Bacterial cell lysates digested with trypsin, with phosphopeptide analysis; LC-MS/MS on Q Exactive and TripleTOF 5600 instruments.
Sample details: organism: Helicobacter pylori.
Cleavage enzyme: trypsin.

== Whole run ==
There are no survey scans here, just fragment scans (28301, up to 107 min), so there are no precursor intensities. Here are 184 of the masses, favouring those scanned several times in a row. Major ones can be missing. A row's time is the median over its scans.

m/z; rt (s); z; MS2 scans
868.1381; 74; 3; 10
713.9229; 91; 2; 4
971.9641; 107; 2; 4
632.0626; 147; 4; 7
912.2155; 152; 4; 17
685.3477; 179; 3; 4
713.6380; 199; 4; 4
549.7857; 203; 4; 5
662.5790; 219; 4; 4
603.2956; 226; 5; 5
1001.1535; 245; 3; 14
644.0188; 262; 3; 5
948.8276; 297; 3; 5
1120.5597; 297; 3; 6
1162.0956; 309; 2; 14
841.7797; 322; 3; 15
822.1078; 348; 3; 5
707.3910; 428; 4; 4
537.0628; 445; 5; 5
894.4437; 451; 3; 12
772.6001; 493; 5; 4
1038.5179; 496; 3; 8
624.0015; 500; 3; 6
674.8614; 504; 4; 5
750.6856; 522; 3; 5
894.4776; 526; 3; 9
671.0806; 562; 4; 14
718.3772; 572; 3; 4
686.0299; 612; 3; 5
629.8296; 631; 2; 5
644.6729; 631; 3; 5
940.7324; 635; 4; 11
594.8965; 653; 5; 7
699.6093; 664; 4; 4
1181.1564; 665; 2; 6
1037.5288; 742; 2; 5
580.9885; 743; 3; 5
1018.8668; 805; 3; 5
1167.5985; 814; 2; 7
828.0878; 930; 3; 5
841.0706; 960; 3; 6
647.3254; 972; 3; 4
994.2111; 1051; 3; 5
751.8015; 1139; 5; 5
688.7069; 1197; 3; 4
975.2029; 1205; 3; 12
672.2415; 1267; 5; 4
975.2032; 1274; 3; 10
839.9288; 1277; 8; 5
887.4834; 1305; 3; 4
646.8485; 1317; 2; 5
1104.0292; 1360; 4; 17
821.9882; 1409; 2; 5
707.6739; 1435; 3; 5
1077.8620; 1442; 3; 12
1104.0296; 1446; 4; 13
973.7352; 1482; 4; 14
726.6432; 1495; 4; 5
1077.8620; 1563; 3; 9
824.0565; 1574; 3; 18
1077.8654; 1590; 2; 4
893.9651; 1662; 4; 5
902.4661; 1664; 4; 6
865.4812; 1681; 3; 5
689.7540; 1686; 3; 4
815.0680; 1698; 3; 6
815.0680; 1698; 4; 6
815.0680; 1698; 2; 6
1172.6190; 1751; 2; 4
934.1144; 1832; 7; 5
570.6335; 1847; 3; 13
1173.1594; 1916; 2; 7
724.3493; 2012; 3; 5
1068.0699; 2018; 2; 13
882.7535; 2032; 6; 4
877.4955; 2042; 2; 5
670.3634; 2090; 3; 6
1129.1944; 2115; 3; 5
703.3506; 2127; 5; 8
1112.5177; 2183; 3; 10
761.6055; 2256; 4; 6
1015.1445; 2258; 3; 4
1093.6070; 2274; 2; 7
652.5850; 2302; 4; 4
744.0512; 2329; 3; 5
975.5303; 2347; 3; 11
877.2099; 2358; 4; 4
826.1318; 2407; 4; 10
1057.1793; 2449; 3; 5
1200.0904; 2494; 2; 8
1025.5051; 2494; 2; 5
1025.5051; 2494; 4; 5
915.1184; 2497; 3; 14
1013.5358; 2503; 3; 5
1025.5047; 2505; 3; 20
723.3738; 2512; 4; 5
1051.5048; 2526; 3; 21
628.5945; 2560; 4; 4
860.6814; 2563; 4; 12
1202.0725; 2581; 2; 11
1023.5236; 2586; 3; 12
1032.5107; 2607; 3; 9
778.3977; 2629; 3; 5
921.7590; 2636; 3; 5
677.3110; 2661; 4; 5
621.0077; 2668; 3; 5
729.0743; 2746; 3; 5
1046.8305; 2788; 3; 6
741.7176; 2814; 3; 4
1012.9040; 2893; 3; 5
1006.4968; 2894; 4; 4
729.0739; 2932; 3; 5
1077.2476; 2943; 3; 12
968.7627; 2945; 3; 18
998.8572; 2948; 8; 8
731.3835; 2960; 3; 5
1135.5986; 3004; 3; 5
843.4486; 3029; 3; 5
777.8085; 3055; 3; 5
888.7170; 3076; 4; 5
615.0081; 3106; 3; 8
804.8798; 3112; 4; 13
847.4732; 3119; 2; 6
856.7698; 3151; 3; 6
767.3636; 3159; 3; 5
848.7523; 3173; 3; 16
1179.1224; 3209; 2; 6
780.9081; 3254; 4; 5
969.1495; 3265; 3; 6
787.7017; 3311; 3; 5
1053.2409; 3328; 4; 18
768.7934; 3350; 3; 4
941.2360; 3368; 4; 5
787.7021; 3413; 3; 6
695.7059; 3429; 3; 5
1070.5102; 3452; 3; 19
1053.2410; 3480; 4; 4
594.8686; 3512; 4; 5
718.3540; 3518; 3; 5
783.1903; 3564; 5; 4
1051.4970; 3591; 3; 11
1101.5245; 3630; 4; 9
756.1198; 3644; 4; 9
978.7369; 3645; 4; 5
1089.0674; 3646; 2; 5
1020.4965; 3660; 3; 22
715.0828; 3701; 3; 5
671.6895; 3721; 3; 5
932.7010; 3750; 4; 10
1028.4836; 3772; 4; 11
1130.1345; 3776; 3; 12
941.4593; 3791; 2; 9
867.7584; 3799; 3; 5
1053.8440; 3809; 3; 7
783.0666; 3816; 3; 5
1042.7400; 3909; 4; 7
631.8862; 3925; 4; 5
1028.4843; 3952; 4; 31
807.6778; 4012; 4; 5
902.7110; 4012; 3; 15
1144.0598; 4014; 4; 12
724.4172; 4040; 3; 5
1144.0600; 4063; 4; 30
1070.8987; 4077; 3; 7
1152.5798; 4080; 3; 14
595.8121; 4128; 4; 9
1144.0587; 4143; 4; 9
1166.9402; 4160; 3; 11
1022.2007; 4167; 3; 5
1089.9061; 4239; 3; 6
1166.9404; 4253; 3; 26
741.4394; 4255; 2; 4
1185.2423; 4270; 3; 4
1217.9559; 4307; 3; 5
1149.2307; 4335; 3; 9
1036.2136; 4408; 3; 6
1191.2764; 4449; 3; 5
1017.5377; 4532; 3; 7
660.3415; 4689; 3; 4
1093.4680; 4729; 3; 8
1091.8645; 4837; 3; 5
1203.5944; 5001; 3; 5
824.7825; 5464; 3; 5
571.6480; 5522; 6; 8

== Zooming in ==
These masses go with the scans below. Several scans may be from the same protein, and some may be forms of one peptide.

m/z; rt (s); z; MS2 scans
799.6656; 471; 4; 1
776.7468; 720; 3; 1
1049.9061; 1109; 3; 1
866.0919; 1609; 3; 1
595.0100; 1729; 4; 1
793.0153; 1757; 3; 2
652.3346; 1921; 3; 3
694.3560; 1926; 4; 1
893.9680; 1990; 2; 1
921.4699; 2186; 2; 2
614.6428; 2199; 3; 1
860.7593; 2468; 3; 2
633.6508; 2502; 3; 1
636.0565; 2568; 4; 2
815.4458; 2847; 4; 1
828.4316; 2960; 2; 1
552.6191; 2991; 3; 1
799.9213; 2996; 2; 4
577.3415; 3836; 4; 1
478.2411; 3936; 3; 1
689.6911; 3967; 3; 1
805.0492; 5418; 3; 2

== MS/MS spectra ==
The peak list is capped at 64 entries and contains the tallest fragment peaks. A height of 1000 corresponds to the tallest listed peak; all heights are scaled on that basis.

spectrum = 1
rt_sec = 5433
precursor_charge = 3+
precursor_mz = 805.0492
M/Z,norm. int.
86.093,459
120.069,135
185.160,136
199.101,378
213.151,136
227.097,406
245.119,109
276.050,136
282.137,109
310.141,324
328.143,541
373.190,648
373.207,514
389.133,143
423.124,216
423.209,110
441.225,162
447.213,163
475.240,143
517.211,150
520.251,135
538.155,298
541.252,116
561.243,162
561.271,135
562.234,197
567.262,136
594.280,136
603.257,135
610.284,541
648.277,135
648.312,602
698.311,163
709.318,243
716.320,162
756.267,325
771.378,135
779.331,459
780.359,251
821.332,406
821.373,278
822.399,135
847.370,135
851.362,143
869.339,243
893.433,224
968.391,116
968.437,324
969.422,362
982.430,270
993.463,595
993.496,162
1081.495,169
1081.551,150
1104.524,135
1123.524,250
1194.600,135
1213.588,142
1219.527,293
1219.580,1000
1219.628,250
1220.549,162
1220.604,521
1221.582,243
Sequence: VLC[Carbamidomethyl]DFDAFLLPETLMSGMPEK - fairly high
Source protein: Uncharacterized protein (F7218_05970, A0A7K1P129)
What each peak is:
m/z 373.19: b3
m/z 373.21: y3
m/z 561.27: y5
m/z 610.28: y11(2+)
m/z 648.31: y6
m/z 779.33: y7
m/z 968.44: b8
m/z 993.46: y9
m/z 1081.50: b9
m/z 1104.52: y10-H2O
m/z 1194.60: b10
m/z 1219.58: y11

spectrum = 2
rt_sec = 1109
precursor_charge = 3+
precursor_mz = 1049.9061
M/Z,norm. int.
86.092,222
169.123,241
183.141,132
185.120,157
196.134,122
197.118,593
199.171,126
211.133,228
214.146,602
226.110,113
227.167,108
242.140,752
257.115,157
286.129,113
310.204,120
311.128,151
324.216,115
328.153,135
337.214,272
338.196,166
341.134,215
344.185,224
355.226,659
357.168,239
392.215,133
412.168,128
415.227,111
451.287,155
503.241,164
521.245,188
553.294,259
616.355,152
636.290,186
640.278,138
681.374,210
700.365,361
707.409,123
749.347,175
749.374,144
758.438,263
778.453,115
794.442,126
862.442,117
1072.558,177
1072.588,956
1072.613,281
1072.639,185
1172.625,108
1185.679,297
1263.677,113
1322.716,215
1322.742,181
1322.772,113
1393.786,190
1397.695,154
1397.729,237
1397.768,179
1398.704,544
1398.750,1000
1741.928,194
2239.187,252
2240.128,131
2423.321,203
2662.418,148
Sequence: QILIQQALGSNDPIVYAHLPIILDETSGK as its M+1 isotope - low; alternatively QILIQEALGSNDPIVYAHLPIILDETSGK - very low; alternatively QILIQEALGSNNPIVYAHLPIILDETSGK as its M+1 isotope - very low
Source protein: GlutamylGlutaminyl-tRNA synthetase (gltX2, Q9ZLJ1), if the peptide is right
What each peak is under the best match:
m/z 392.22: y4
m/z 451.29: b4-NH3
m/z 503.24: y5-H2O
m/z 636.29: y6
m/z 681.37: internal PIVYAH
m/z 707.41: b6-NH3
m/z 749.37: y7
m/z 778.45: b7-NH3
m/z 862.44: y8
m/z 1072.59: y10
m/z 1185.68: y11
m/z 1263.68: b12-H2O
m/z 1322.74: y12
m/z 1393.79: y13
m/z 2239.19: y21
m/z 2423.32: y23
m/z 2662.42: y25-NH3

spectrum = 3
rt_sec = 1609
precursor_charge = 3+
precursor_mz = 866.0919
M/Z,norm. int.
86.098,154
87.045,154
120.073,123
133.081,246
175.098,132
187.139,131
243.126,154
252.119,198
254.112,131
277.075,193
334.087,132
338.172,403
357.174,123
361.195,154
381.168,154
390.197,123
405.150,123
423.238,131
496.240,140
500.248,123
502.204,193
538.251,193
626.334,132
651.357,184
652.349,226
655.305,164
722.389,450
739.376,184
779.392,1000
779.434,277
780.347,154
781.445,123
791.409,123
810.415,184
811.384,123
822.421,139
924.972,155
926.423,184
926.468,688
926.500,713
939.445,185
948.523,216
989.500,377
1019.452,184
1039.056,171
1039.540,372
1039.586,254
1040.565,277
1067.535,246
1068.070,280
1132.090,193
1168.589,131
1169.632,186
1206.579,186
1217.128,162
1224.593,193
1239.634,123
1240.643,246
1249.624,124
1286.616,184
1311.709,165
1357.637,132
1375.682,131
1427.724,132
Sequence: VSM[Oxidation]EGVEDRPGIAAEIFGALAEYR - high
Source protein: Aspartokinase (lysC, O25827)
What each peak is:
m/z 86.10: immonium L/I
m/z 500.25: internal VEDR
m/z 502.20: b5-H2O
m/z 651.36: y5
m/z 722.39: y6
m/z 779.39: y7
m/z 924.97: y17(2+)
m/z 926.47: y8
m/z 989.50: y18(2+)
m/z 1019.45: b9
m/z 1039.06: y19(2+)
m/z 1039.54: y9
m/z 1067.54: y20(2+)
m/z 1132.09: y21(2+)
m/z 1168.59: y10
m/z 1239.63: y11
m/z 1286.62: b12
m/z 1357.64: b13

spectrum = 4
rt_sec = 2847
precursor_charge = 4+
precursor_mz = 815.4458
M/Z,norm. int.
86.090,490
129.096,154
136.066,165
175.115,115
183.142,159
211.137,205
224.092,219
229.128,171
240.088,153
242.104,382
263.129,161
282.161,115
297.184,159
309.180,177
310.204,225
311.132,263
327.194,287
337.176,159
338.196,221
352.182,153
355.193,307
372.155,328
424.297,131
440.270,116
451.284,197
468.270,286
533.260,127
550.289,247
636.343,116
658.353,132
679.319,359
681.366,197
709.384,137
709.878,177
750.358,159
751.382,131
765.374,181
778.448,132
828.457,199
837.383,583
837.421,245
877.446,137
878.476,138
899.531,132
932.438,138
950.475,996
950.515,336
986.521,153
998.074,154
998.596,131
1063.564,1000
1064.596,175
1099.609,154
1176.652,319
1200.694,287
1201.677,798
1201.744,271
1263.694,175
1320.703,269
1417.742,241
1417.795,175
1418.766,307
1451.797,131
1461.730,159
Sequence: [Gln->pyro-Glu]-QILIQEALGSNDPIVYAHLPIILDETSGKK - low
Source protein: Glutamate--tRNA ligase (gltX, A0A3N5D016), if the peptide is right
What each peak is:
m/z 451.28: b4
m/z 877.45: y8
m/z 1200.69: y11

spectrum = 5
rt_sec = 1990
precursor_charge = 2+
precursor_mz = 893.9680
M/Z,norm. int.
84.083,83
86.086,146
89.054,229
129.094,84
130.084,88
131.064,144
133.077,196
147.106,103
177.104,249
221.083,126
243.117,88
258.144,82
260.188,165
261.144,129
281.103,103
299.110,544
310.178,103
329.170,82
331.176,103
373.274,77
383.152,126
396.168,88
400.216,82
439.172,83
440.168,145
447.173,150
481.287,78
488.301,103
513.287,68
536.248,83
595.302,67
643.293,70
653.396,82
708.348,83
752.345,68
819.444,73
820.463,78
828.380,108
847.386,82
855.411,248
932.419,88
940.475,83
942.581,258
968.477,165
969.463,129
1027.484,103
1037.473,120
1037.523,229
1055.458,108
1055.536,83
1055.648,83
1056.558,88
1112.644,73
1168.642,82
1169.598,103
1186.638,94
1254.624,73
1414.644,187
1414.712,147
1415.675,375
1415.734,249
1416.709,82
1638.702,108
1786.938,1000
Sequence: SSRFETFISIMDILK - fairly high
Source protein: Biopolymer transport protein ExbD (exbD, O25898)
What each peak is:
m/z 130.08: y1-NH3
m/z 331.18: b3
m/z 373.27: y3
m/z 488.30: y4
m/z 819.44: y7
m/z 855.41: b7
m/z 968.48: b8
m/z 1037.52: b9-H2O
m/z 1055.54: b9
m/z 1414.64: b12
m/z 1786.94: p

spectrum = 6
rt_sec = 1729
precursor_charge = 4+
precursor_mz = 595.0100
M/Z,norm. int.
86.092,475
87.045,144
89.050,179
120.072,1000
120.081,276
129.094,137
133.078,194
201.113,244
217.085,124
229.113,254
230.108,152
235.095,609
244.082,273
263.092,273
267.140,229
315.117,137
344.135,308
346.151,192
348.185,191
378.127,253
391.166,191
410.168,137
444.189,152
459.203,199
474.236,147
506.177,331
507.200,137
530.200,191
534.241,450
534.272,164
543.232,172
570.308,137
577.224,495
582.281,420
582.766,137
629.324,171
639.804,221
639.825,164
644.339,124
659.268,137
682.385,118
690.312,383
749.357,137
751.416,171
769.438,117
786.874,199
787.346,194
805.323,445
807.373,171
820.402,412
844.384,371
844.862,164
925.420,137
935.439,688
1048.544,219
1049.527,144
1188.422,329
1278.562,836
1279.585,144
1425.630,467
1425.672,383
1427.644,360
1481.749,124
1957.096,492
Sequence: DFQDALDFFDDLDASKGENSK - high
Source protein: a variant or close relative of DUF262 domain-containing protein (HGK51_07450, A0ABD7CDZ7)
What each peak is:
m/z 120.08: immonium F
m/z 348.19: y3
m/z 378.13: internal FDD
m/z 391.17: b3
m/z 410.17: internal DFF
m/z 577.22: b5
m/z 582.28: y11(2+)
m/z 639.80: y12(2+)
m/z 644.34: y6-H2O
m/z 690.31: b6
m/z 786.87: y14(2+)
m/z 805.32: b7
m/z 820.40: y8
m/z 844.38: y15(2+)
m/z 935.44: y9
m/z 1048.54: y10
m/z 1278.56: y12
m/z 1425.63: y13

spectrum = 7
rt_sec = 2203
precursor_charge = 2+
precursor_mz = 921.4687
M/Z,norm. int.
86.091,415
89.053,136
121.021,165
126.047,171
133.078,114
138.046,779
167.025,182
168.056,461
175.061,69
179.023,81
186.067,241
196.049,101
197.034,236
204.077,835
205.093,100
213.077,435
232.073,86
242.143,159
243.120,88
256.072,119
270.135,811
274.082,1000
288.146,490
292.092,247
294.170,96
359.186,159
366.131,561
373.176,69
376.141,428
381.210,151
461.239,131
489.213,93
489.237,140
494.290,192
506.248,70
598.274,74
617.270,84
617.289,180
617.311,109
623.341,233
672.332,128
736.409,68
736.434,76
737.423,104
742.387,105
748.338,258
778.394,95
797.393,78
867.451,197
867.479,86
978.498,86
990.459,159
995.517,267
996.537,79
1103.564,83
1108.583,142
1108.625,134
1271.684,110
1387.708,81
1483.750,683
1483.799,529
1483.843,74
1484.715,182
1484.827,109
Sequence: SSIAPDYLQMIELSFK - high
Source protein: Chaperone protein DnaJ (dnaJ, A0A1Q2PQG5)
What each peak is:
m/z 359.19: b4
m/z 381.21: y3
m/z 494.29: y4
m/z 623.34: y5
m/z 736.43: y6
m/z 742.39: y12(2+)
m/z 867.45: y7
m/z 978.50: y8-NH3
m/z 995.52: y8
m/z 1108.63: y9
m/z 1271.68: y10
m/z 1483.75: y12

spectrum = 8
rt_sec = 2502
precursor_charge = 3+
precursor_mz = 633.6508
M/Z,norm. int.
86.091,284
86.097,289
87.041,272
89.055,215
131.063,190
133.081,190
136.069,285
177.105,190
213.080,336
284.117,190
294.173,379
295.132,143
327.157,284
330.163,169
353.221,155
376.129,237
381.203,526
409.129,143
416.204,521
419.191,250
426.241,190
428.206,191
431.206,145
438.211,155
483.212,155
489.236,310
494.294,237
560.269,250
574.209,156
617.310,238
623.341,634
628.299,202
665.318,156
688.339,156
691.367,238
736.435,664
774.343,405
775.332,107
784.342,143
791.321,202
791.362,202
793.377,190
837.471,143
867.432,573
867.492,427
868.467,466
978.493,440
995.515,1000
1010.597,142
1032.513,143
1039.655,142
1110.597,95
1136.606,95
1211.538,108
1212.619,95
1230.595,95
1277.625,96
Sequence: [Carbamidomethyl]-SSIAPDYLQMIELSFK - very low
Source protein: Chaperone protein DnaJ (dnaJ, A0A1Q2PQG5), if the peptide is right
What each peak is:
m/z 86.10: immonium L/I
m/z 489.24: internal PDYL
m/z 494.29: y4
m/z 623.34: y5
m/z 628.30: b6
m/z 736.44: y6
m/z 791.36: b7
m/z 978.49: y8-NH3
m/z 995.52: y8
m/z 1032.51: b9

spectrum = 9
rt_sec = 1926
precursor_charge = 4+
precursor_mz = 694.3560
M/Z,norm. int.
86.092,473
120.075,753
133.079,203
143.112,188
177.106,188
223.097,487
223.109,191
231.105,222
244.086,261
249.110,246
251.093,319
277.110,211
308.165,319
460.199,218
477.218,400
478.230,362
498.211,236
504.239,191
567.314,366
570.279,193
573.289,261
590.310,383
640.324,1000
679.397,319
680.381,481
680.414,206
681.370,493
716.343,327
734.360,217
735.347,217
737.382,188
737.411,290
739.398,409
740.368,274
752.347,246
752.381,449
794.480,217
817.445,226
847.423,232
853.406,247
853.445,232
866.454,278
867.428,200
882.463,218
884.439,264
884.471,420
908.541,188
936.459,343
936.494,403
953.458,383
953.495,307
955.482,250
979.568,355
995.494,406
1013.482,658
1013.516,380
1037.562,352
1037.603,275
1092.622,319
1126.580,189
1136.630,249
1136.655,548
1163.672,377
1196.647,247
Sequence: TPTGFFTLEFENNLALLNAHHFLK - fairly high
Source protein: Pyridoxal phosphate-dependent aminotransferase family protein (HGK51_02940, A0ABD7CBT9)
What each peak is:
m/z 504.24: b5
m/z 681.37: y5
m/z 734.36: b7-H2O
m/z 752.35: b7
m/z 817.45: y14(2+)
m/z 847.42: b8-H2O
m/z 866.45: y7
m/z 882.46: y15-NH3(2+)
m/z 955.48: y16(2+)
m/z 1092.62: y9
m/z 1163.67: y10

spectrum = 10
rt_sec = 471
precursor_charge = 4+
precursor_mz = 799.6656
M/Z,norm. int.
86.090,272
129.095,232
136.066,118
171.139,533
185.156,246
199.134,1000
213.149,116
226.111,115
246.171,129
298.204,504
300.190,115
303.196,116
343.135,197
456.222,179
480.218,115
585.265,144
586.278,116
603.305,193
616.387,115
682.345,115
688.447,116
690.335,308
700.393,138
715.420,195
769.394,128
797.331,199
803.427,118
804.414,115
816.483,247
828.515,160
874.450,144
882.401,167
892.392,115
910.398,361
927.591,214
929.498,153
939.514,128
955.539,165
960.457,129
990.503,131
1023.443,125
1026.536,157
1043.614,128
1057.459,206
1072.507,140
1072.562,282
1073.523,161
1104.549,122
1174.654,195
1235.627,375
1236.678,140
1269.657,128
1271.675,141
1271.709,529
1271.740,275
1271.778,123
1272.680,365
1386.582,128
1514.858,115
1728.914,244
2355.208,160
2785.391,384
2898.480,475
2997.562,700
Sequence: VVVISVDEHDNIFVDDKPMNLEALSAVVK - fairly high
Source protein: Biopolymer transport protein ExbD (exbD, O25898)
What each peak is:
m/z 300.19: y6-NH3(2+)
m/z 480.22: internal HDNI
m/z 700.39: y13(2+)
m/z 816.48: y8
m/z 929.50: y17-H2O(2+)
m/z 1043.61: y10
m/z 1174.65: y11
m/z 1271.71: y12
m/z 1728.91: y16
m/z 2355.21: y21
m/z 2785.39: y25
m/z 2898.48: y26
m/z 2997.56: y27

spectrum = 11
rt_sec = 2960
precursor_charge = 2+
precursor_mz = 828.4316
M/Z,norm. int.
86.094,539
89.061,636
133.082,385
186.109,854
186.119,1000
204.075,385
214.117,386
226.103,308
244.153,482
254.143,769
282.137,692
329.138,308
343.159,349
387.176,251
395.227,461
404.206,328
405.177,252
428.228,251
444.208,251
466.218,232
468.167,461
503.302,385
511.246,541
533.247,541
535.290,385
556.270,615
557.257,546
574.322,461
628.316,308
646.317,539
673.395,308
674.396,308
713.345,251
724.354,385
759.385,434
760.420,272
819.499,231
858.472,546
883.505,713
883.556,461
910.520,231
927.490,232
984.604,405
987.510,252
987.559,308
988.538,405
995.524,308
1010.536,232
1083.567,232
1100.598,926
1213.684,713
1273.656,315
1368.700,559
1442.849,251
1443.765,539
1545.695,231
Sequence: [Carbamidomethyl]-GVDNLLEVLLEC[Carbamidomethyl]PK - medium
Source protein: a variant or close relative of 4-hydroxy-tetrahydrodipicolinate reductase (dapB, A0AB73QD39), if the peptide is right
What each peak is:
m/z 86.09: immonium L/I
m/z 214.12: b2
m/z 343.16: internal DNL
m/z 387.18: y3-NH3
m/z 533.25: y4
m/z 556.27: b5
m/z 628.32: y5-H2O
m/z 646.32: y5
m/z 858.47: y7
m/z 987.51: y8
m/z 1010.54: b9
m/z 1083.57: y9-NH3
m/z 1100.60: y9
m/z 1213.68: y10

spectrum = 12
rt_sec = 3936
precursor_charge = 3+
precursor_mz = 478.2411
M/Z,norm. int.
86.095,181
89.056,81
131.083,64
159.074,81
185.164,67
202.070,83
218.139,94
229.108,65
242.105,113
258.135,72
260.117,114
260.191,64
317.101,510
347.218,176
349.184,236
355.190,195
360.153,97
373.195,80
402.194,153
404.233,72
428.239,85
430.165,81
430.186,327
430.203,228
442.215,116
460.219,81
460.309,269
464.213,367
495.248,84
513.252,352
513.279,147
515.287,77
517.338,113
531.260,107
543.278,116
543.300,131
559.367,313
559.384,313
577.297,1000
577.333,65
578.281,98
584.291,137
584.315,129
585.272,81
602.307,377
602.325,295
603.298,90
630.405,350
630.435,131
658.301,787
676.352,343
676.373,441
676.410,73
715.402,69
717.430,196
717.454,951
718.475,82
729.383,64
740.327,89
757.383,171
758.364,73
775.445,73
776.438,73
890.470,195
Sequence: [Carbamidomethyl]-SGDLIDVVLDMAK - low; alternatively SGD[Carbamidomethyl]LIDVVLDMAK - very low
Source protein: Universal stress protein HP_0031 (HP_0031, P64649), if the peptide is right
What each peak is under the best match:
m/z 86.10: immonium L/I
m/z 349.18: y3
m/z 402.19: a4
m/z 430.19: b4
m/z 464.21: y4
m/z 543.28: b5
m/z 577.30: y5
m/z 658.30: b6
m/z 676.37: y6
m/z 757.38: b7
m/z 775.45: y7
m/z 890.47: y8

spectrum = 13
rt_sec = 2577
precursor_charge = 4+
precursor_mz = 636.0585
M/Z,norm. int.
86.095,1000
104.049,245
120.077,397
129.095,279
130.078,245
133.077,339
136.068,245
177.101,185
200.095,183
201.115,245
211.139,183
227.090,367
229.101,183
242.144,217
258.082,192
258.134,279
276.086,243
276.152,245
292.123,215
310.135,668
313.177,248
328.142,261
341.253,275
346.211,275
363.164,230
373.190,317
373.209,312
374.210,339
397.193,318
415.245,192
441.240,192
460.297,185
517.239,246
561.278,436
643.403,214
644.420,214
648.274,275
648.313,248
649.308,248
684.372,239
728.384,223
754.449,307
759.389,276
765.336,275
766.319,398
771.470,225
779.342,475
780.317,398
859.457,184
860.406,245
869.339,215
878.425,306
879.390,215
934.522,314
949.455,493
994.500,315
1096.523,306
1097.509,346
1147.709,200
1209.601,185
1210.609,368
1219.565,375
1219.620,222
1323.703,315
Relative to scan 1, this peptide measures about 128.08 Da heavier. Shared peaks include scan 1's y3, y5, y6, y7 and y11. Shifted by that mass: that scan's b8 to 1096.52 (b9 here).
Sequence: KVLC[Carbamidomethyl]DFDAFLLPETLMSGMPEK - high
Source protein: Uncharacterized protein (F7218_05970, A0A7K1P129)
What each peak is:
m/z 86.10: immonium L/I
m/z 242.14: b4-H2O(2+)
m/z 276.15: y2
m/z 341.25: b3
m/z 373.19: b6-H2O(2+)
m/z 373.21: y3
m/z 561.28: y5
m/z 648.31: y6
m/z 779.34: y7
m/z 860.41: b7-H2O
m/z 878.43: b7
m/z 949.46: b8
m/z 1096.52: b9
m/z 1209.60: b10
m/z 1219.57: y11

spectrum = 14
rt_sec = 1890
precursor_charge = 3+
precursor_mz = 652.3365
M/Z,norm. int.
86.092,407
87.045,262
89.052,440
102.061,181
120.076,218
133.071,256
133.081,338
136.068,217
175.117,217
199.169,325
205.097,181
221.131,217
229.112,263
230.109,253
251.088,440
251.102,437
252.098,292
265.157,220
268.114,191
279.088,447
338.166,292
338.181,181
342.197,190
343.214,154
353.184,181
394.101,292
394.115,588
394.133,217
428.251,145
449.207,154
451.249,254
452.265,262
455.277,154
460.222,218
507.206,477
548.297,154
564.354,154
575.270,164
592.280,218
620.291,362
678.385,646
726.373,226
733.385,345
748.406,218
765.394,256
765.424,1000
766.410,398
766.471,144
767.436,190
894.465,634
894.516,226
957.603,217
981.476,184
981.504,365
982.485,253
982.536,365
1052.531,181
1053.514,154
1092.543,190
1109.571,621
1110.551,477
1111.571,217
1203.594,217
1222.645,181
Sequence: DYDLLLIGASESNLLYR - high
Source protein: Universal stress protein HP_0031 (HP_0031, P64649)
What each peak is:
m/z 175.12: y1
m/z 251.10: a2
m/z 338.18: y2
m/z 428.25: internal SNLL
m/z 507.21: b4
m/z 564.35: y4
m/z 620.29: b5
m/z 678.39: y5
m/z 733.39: b6
m/z 748.41: y6-NH3
m/z 765.42: y6
m/z 894.47: y7
m/z 981.50: y8
m/z 1052.53: y9
m/z 1092.54: y10-NH3
m/z 1109.57: y10
m/z 1222.65: y11

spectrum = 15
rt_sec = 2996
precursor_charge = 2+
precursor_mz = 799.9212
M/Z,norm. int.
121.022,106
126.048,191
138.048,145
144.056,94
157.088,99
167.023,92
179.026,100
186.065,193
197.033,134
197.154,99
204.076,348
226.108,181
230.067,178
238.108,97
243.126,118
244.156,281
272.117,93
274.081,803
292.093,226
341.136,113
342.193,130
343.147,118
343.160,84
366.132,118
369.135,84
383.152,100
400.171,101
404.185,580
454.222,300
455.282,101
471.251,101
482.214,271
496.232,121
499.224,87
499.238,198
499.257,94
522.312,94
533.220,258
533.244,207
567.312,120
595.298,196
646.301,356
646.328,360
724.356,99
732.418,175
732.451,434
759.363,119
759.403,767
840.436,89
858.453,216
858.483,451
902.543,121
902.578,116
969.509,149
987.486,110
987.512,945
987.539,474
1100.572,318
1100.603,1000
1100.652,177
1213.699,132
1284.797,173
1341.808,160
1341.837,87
Sequence: GVDNLLEVLLEC[Carbamidomethyl]PK - high
Source protein: a variant or close relative of 4-hydroxy-tetrahydrodipicolinate reductase (dapB, A0AB73QD39)
What each peak is:
m/z 369.14: b4-NH3
m/z 499.26: b5
m/z 533.24: y4
m/z 646.33: y5
m/z 724.36: b7-NH3
m/z 759.40: y6
m/z 840.44: b8
m/z 858.48: y7
m/z 969.51: y8-H2O
m/z 987.51: y8
m/z 1100.60: y9
m/z 1213.70: y10

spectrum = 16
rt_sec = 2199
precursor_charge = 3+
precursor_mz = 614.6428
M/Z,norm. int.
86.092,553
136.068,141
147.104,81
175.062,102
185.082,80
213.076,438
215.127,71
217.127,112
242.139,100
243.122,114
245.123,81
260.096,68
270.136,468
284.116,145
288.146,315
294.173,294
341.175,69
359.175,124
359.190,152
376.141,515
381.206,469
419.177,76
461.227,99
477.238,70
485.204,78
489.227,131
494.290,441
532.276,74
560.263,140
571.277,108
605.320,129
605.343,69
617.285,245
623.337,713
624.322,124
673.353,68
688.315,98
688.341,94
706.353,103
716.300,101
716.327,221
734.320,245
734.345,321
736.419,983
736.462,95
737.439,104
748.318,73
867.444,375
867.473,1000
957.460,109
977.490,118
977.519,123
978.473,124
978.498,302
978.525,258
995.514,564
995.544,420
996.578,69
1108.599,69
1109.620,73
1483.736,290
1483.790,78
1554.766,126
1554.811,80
The same neutral mass as scan 7, in a different charge state and at about the same time. Recurring here: scan 7's b4, y3, y4, y5, y6, y8 and y12.
Sequence: SSIAPDYLQMIELSFK - high
Source protein: Chaperone protein DnaJ (dnaJ, A0A1Q2PQG5)
What each peak is:
m/z 294.17: y2
m/z 341.18: b4-H2O
m/z 359.19: b4
m/z 381.21: y3
m/z 489.23: internal PDYL
m/z 494.29: y4
m/z 571.28: b6
m/z 605.32: y5-H2O
m/z 617.29: internal PDYLQ
m/z 623.34: y5
m/z 716.33: b7-H2O
m/z 734.35: b7
m/z 736.42: y6
m/z 867.47: y7
m/z 957.46: b9-H2O
m/z 977.52: y8-H2O
m/z 978.50: y8-NH3
m/z 995.51: y8
m/z 1108.60: y9
m/z 1483.74: y12
m/z 1554.77: y13

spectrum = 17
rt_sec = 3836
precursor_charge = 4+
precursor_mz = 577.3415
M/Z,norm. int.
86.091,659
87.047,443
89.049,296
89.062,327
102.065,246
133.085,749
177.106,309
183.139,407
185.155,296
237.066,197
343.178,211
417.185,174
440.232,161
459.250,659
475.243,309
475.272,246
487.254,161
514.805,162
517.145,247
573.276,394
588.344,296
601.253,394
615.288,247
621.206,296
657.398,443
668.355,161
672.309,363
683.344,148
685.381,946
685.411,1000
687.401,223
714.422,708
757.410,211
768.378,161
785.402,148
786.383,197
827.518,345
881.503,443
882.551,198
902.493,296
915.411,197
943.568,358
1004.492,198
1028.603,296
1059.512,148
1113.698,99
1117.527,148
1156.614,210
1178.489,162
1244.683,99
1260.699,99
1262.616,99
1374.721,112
Sequence: no confident match

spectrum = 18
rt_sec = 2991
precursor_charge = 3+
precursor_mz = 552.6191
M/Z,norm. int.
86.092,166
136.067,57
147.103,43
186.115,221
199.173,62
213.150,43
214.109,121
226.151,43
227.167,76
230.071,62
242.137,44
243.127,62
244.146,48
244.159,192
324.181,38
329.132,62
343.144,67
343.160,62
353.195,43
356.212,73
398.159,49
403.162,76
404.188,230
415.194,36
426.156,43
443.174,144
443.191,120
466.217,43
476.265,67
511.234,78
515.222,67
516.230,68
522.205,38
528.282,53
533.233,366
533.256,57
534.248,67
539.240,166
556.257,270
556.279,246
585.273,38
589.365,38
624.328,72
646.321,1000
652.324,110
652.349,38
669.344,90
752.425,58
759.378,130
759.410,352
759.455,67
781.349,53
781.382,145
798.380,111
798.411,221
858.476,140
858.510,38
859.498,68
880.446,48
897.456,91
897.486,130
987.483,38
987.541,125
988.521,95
Relative to scan 15, this peptide measures about 57.01 Da heavier. The peaks in common include that scan's y4, y5, y6 and y7. Moved by the same mass: that scan's b8 to 897.46.
Sequence: [Carbamidomethyl]-GVDNLLEVLLEC[Carbamidomethyl]PK - medium
Source protein: a variant or close relative of 4-hydroxy-tetrahydrodipicolinate reductase (dapB, A0AB73QD39), if the peptide is right
What each peak is:
m/z 343.16: internal DNL
m/z 403.16: internal LEC[Carbamidomethyl]
m/z 415.19: a4
m/z 426.16: b4-NH3
m/z 443.19: b4
m/z 515.22: y4-H2O
m/z 528.28: a5
m/z 533.23: y4
m/z 539.24: b5-NH3
m/z 556.28: b5
m/z 646.32: y5
m/z 652.32: b6-NH3
m/z 669.34: b6
m/z 759.41: y6
m/z 781.38: b7-NH3
m/z 798.41: b7
m/z 858.48: y7
m/z 880.45: b8-NH3
m/z 897.46: b8

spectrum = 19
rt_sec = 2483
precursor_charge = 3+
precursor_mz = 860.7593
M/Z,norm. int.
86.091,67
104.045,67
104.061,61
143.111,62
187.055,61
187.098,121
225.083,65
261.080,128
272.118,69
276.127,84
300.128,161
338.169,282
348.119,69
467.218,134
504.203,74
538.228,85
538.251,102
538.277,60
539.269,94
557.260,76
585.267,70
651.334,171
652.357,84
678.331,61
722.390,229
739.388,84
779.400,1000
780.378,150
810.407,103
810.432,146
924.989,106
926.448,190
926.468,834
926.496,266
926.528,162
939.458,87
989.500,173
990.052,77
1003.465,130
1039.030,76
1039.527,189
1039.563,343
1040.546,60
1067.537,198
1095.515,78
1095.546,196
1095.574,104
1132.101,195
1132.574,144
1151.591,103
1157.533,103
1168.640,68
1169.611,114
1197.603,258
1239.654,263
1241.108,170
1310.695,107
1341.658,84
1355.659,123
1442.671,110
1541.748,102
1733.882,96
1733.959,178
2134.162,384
Against scan 3, this peptide measures about 16.00 Da lighter. Recurring here: that scan's y6, y7, y8, y9, y11, y17(2+), y18(2+) and y20(2+). Shifted by that mass: scan 3's b9 to 1003.47, b13 to 1341.66.
Sequence: VSMEGVEDRPGIAAEIFGALAEYR - high
Source protein: Aspartokinase (lysC, O25827)
What each peak is:
m/z 467.22: y3
m/z 504.20: b5
m/z 585.27: b6-H2O
m/z 651.33: y5
m/z 722.39: y6
m/z 779.40: y7
m/z 924.99: y17(2+)
m/z 926.47: y8
m/z 989.50: y18(2+)
m/z 1003.47: b9
m/z 1039.03: y19(2+)
m/z 1039.56: y9
m/z 1067.54: y20(2+)
m/z 1151.59: y10-NH3
m/z 1157.53: b11
m/z 1197.60: y22(2+)
m/z 1239.65: y11
m/z 1241.11: y23(2+)
m/z 1310.70: y12
m/z 1341.66: b13
m/z 1541.75: b15
m/z 1733.96: y16

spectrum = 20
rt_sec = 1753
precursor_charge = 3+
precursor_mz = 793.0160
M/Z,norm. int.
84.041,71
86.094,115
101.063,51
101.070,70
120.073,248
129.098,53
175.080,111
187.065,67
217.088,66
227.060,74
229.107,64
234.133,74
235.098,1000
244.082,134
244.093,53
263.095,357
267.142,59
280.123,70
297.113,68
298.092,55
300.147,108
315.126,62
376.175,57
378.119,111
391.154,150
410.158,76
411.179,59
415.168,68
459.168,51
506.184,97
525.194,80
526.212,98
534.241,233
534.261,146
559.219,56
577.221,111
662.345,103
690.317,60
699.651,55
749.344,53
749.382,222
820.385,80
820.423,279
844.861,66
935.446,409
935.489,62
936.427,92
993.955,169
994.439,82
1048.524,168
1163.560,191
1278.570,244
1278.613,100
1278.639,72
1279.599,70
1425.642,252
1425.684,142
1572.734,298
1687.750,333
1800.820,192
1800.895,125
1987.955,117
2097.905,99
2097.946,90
The same neutral mass as scan 6, at another charge and at about the same time. Shared peaks include scan 6's b5, b6, y9, y10, y12 and y13.
Sequence: DFQDALDFFDDLDASKGENSK - high
Source protein: a variant or close relative of DUF262 domain-containing protein (HGK51_07450, A0ABD7CDZ7)
What each peak is:
m/z 86.09: immonium L/I
m/z 101.07: immonium Q
m/z 244.09: internal QD
m/z 391.15: b3
m/z 506.18: b4
m/z 534.26: y5
m/z 559.22: b5-H2O
m/z 577.22: b5
m/z 662.35: y6
m/z 690.32: b6
m/z 749.38: y7
m/z 820.42: y8
m/z 935.45: y9
m/z 936.43: y17(2+)
m/z 993.96: y18(2+)
m/z 1048.52: y10
m/z 1163.56: y11
m/z 1278.57: y12
m/z 1425.64: y13
m/z 1572.73: y14
m/z 1687.75: y15
m/z 1800.82: y16
m/z 2097.91: y19-NH3

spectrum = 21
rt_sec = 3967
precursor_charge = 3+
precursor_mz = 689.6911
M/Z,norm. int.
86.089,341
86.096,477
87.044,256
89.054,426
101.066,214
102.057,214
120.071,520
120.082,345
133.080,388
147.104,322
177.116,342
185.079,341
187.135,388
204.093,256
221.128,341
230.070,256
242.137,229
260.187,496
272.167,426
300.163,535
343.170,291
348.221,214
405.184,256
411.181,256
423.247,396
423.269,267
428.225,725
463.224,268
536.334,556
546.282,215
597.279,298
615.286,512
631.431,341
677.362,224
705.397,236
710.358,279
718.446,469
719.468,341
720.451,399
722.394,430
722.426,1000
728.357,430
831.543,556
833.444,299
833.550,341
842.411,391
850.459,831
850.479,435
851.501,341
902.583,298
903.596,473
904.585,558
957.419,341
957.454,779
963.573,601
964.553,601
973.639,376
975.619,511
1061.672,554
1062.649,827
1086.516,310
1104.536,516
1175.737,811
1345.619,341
Sequence: KEIEDINDFIQWLYLK - high
Source protein: DUF262 domain-containing protein (HGK51_07450, A0ABD7CDZ7)
What each peak is:
m/z 86.10: immonium L/I
m/z 120.08: immonium F
m/z 177.12: b3-H2O(2+)
m/z 423.27: y3
m/z 536.33: y4
m/z 597.28: b5-H2O
m/z 615.29: b5
m/z 705.40: y5-NH3
m/z 710.36: b6-H2O
m/z 722.43: y5
m/z 833.44: y6-NH3
m/z 842.41: b7
m/z 850.48: y6
m/z 957.45: b8
m/z 963.57: y7
m/z 1086.52: b9-H2O
m/z 1104.54: b9

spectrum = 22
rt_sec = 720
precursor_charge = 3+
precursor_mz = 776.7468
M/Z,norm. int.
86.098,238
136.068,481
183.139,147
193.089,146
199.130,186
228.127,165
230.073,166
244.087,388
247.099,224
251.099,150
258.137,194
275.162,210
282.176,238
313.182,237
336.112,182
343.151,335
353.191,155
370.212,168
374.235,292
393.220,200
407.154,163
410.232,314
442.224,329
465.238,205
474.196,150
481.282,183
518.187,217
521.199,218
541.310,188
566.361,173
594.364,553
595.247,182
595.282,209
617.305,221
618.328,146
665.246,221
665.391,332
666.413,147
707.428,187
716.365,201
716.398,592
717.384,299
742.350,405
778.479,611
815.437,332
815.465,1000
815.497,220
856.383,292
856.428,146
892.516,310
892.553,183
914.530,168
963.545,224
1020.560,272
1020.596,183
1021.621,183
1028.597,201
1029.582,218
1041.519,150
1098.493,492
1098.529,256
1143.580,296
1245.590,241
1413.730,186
Sequence: unknown
A peptide near this m/z would explain some peaks: APLAQIAINAGYDGGVVVNEVQK/3 at m/z 776.08, with b6 594.36, y6 716.40, b8 778.48, y7 815.47, y8 914.53

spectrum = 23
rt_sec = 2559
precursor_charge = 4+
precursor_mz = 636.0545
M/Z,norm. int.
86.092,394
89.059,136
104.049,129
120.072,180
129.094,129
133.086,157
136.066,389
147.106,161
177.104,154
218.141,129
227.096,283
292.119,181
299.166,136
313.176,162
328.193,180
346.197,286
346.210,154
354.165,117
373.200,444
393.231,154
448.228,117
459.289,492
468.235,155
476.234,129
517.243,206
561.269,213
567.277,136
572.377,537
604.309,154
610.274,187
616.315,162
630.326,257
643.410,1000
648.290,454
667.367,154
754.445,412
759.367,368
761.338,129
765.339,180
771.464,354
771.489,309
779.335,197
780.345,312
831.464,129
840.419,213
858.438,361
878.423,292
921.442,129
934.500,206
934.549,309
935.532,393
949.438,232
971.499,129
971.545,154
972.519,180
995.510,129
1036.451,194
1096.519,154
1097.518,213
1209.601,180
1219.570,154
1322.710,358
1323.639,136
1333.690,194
Same precursor as scan 13 and at about the same time. Recurring here: scan 13's b7, b8, b9, b10, y5, y7 and y11.
Sequence: KVLC[Carbamidomethyl]DFDAFLLPETLMSGMPEK - fairly high
Source protein: Uncharacterized protein (F7218_05970, A0A7K1P129)
What each peak is:
m/z 561.27: y5
m/z 616.32: b5
m/z 648.29: y6
m/z 761.34: y7-H2O
m/z 779.34: y7
m/z 878.42: b7
m/z 949.44: b8
m/z 1096.52: b9
m/z 1209.60: b10
m/z 1219.57: y11
Another precursor seems to contribute: MSGIQLEVLYQALLQAK/3 at m/z 635.68, with y3 346.21, y4 459.29, b5 517.24, y5 572.38, b6 630.33, y6 643.41, b7 759.37, b8 858.44, b12 1333.69

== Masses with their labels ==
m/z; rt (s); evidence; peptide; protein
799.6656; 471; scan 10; VVVISVDEHDNIFVDDKPMNLEALSAVVK; exbD
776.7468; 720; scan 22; not assigned; -
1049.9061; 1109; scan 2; QILIQQALGSNDPIVYAHLPIILDETSGK as its M+1 isotope (uncertain); gltX2, if the peptide is right
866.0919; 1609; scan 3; VSM[Oxidation]EGVEDRPGIAAEIFGALAEYR; lysC
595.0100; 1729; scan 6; DFQDALDFFDDLDASKGENSK; a variant or close relative of DUF262 domain-containing protein (A0ABD7CDZ7)
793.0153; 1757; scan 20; DFQDALDFFDDLDASKGENSK; a variant or close relative of DUF262 domain-containing protein (A0ABD7CDZ7)
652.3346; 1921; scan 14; DYDLLLIGASESNLLYR; HP_0031
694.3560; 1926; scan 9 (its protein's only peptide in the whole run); TPTGFFTLEFENNLALLNAHHFLK; Pyridoxal phosphate-dependent aminotransferase family protein (A0ABD7CBT9) (rests on one peptide)
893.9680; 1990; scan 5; SSRFETFISIMDILK; exbD
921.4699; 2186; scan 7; SSIAPDYLQMIELSFK; dnaJ
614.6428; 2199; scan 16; SSIAPDYLQMIELSFK; dnaJ
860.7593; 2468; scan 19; VSMEGVEDRPGIAAEIFGALAEYR; lysC
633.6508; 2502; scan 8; [Carbamidomethyl]-SSIAPDYLQMIELSFK (only a guess); dnaJ, if the peptide is right
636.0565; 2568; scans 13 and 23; KVLC[Carbamidomethyl]DFDAFLLPETLMSGMPEK; Uncharacterized protein (A0A7K1P129)
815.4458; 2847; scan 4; [Gln->pyro-Glu]-QILIQEALGSNDPIVYAHLPIILDETSGKK (uncertain); gltX, if the peptide is right
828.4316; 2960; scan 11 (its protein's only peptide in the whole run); [Carbamidomethyl]-GVDNLLEVLLEC[Carbamidomethyl]PK (uncertain); a variant or close relative of dapB, if the peptide is right (rests on one peptide)
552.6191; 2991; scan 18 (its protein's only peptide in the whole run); [Carbamidomethyl]-GVDNLLEVLLEC[Carbamidomethyl]PK (uncertain); a variant or close relative of dapB, if the peptide is right (rests on one peptide)
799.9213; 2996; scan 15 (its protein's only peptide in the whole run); GVDNLLEVLLEC[Carbamidomethyl]PK; a variant or close relative of dapB (rests on one peptide)
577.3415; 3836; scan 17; not assigned; -
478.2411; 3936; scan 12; [Carbamidomethyl]-SGDLIDVVLDMAK (uncertain); HP_0031, if the peptide is right
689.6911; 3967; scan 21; KEIEDINDFIQWLYLK; DUF262 domain-containing protein (A0ABD7CDZ7)
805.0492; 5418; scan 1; VLC[Carbamidomethyl]DFDAFLLPETLMSGMPEK; Uncharacterized protein (A0A7K1P129)

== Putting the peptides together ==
- Scans 1, 13 and 23: 2 peptides of Uncharacterized protein (F7218_05970, A0A7K1P129). These scans cover residues 69-90 of its 165 residues.
- Scans 5 and 10: 2 peptides of Biopolymer transport protein ExbD (exbD, O25898). These scans cover residues 58-86 and 101-115 of its 129 residues.
- Scans 6, 20 and 21: 2 peptides of DUF262 domain-containing protein (HGK51_07450, A0ABD7CDZ7) or of its close relatives.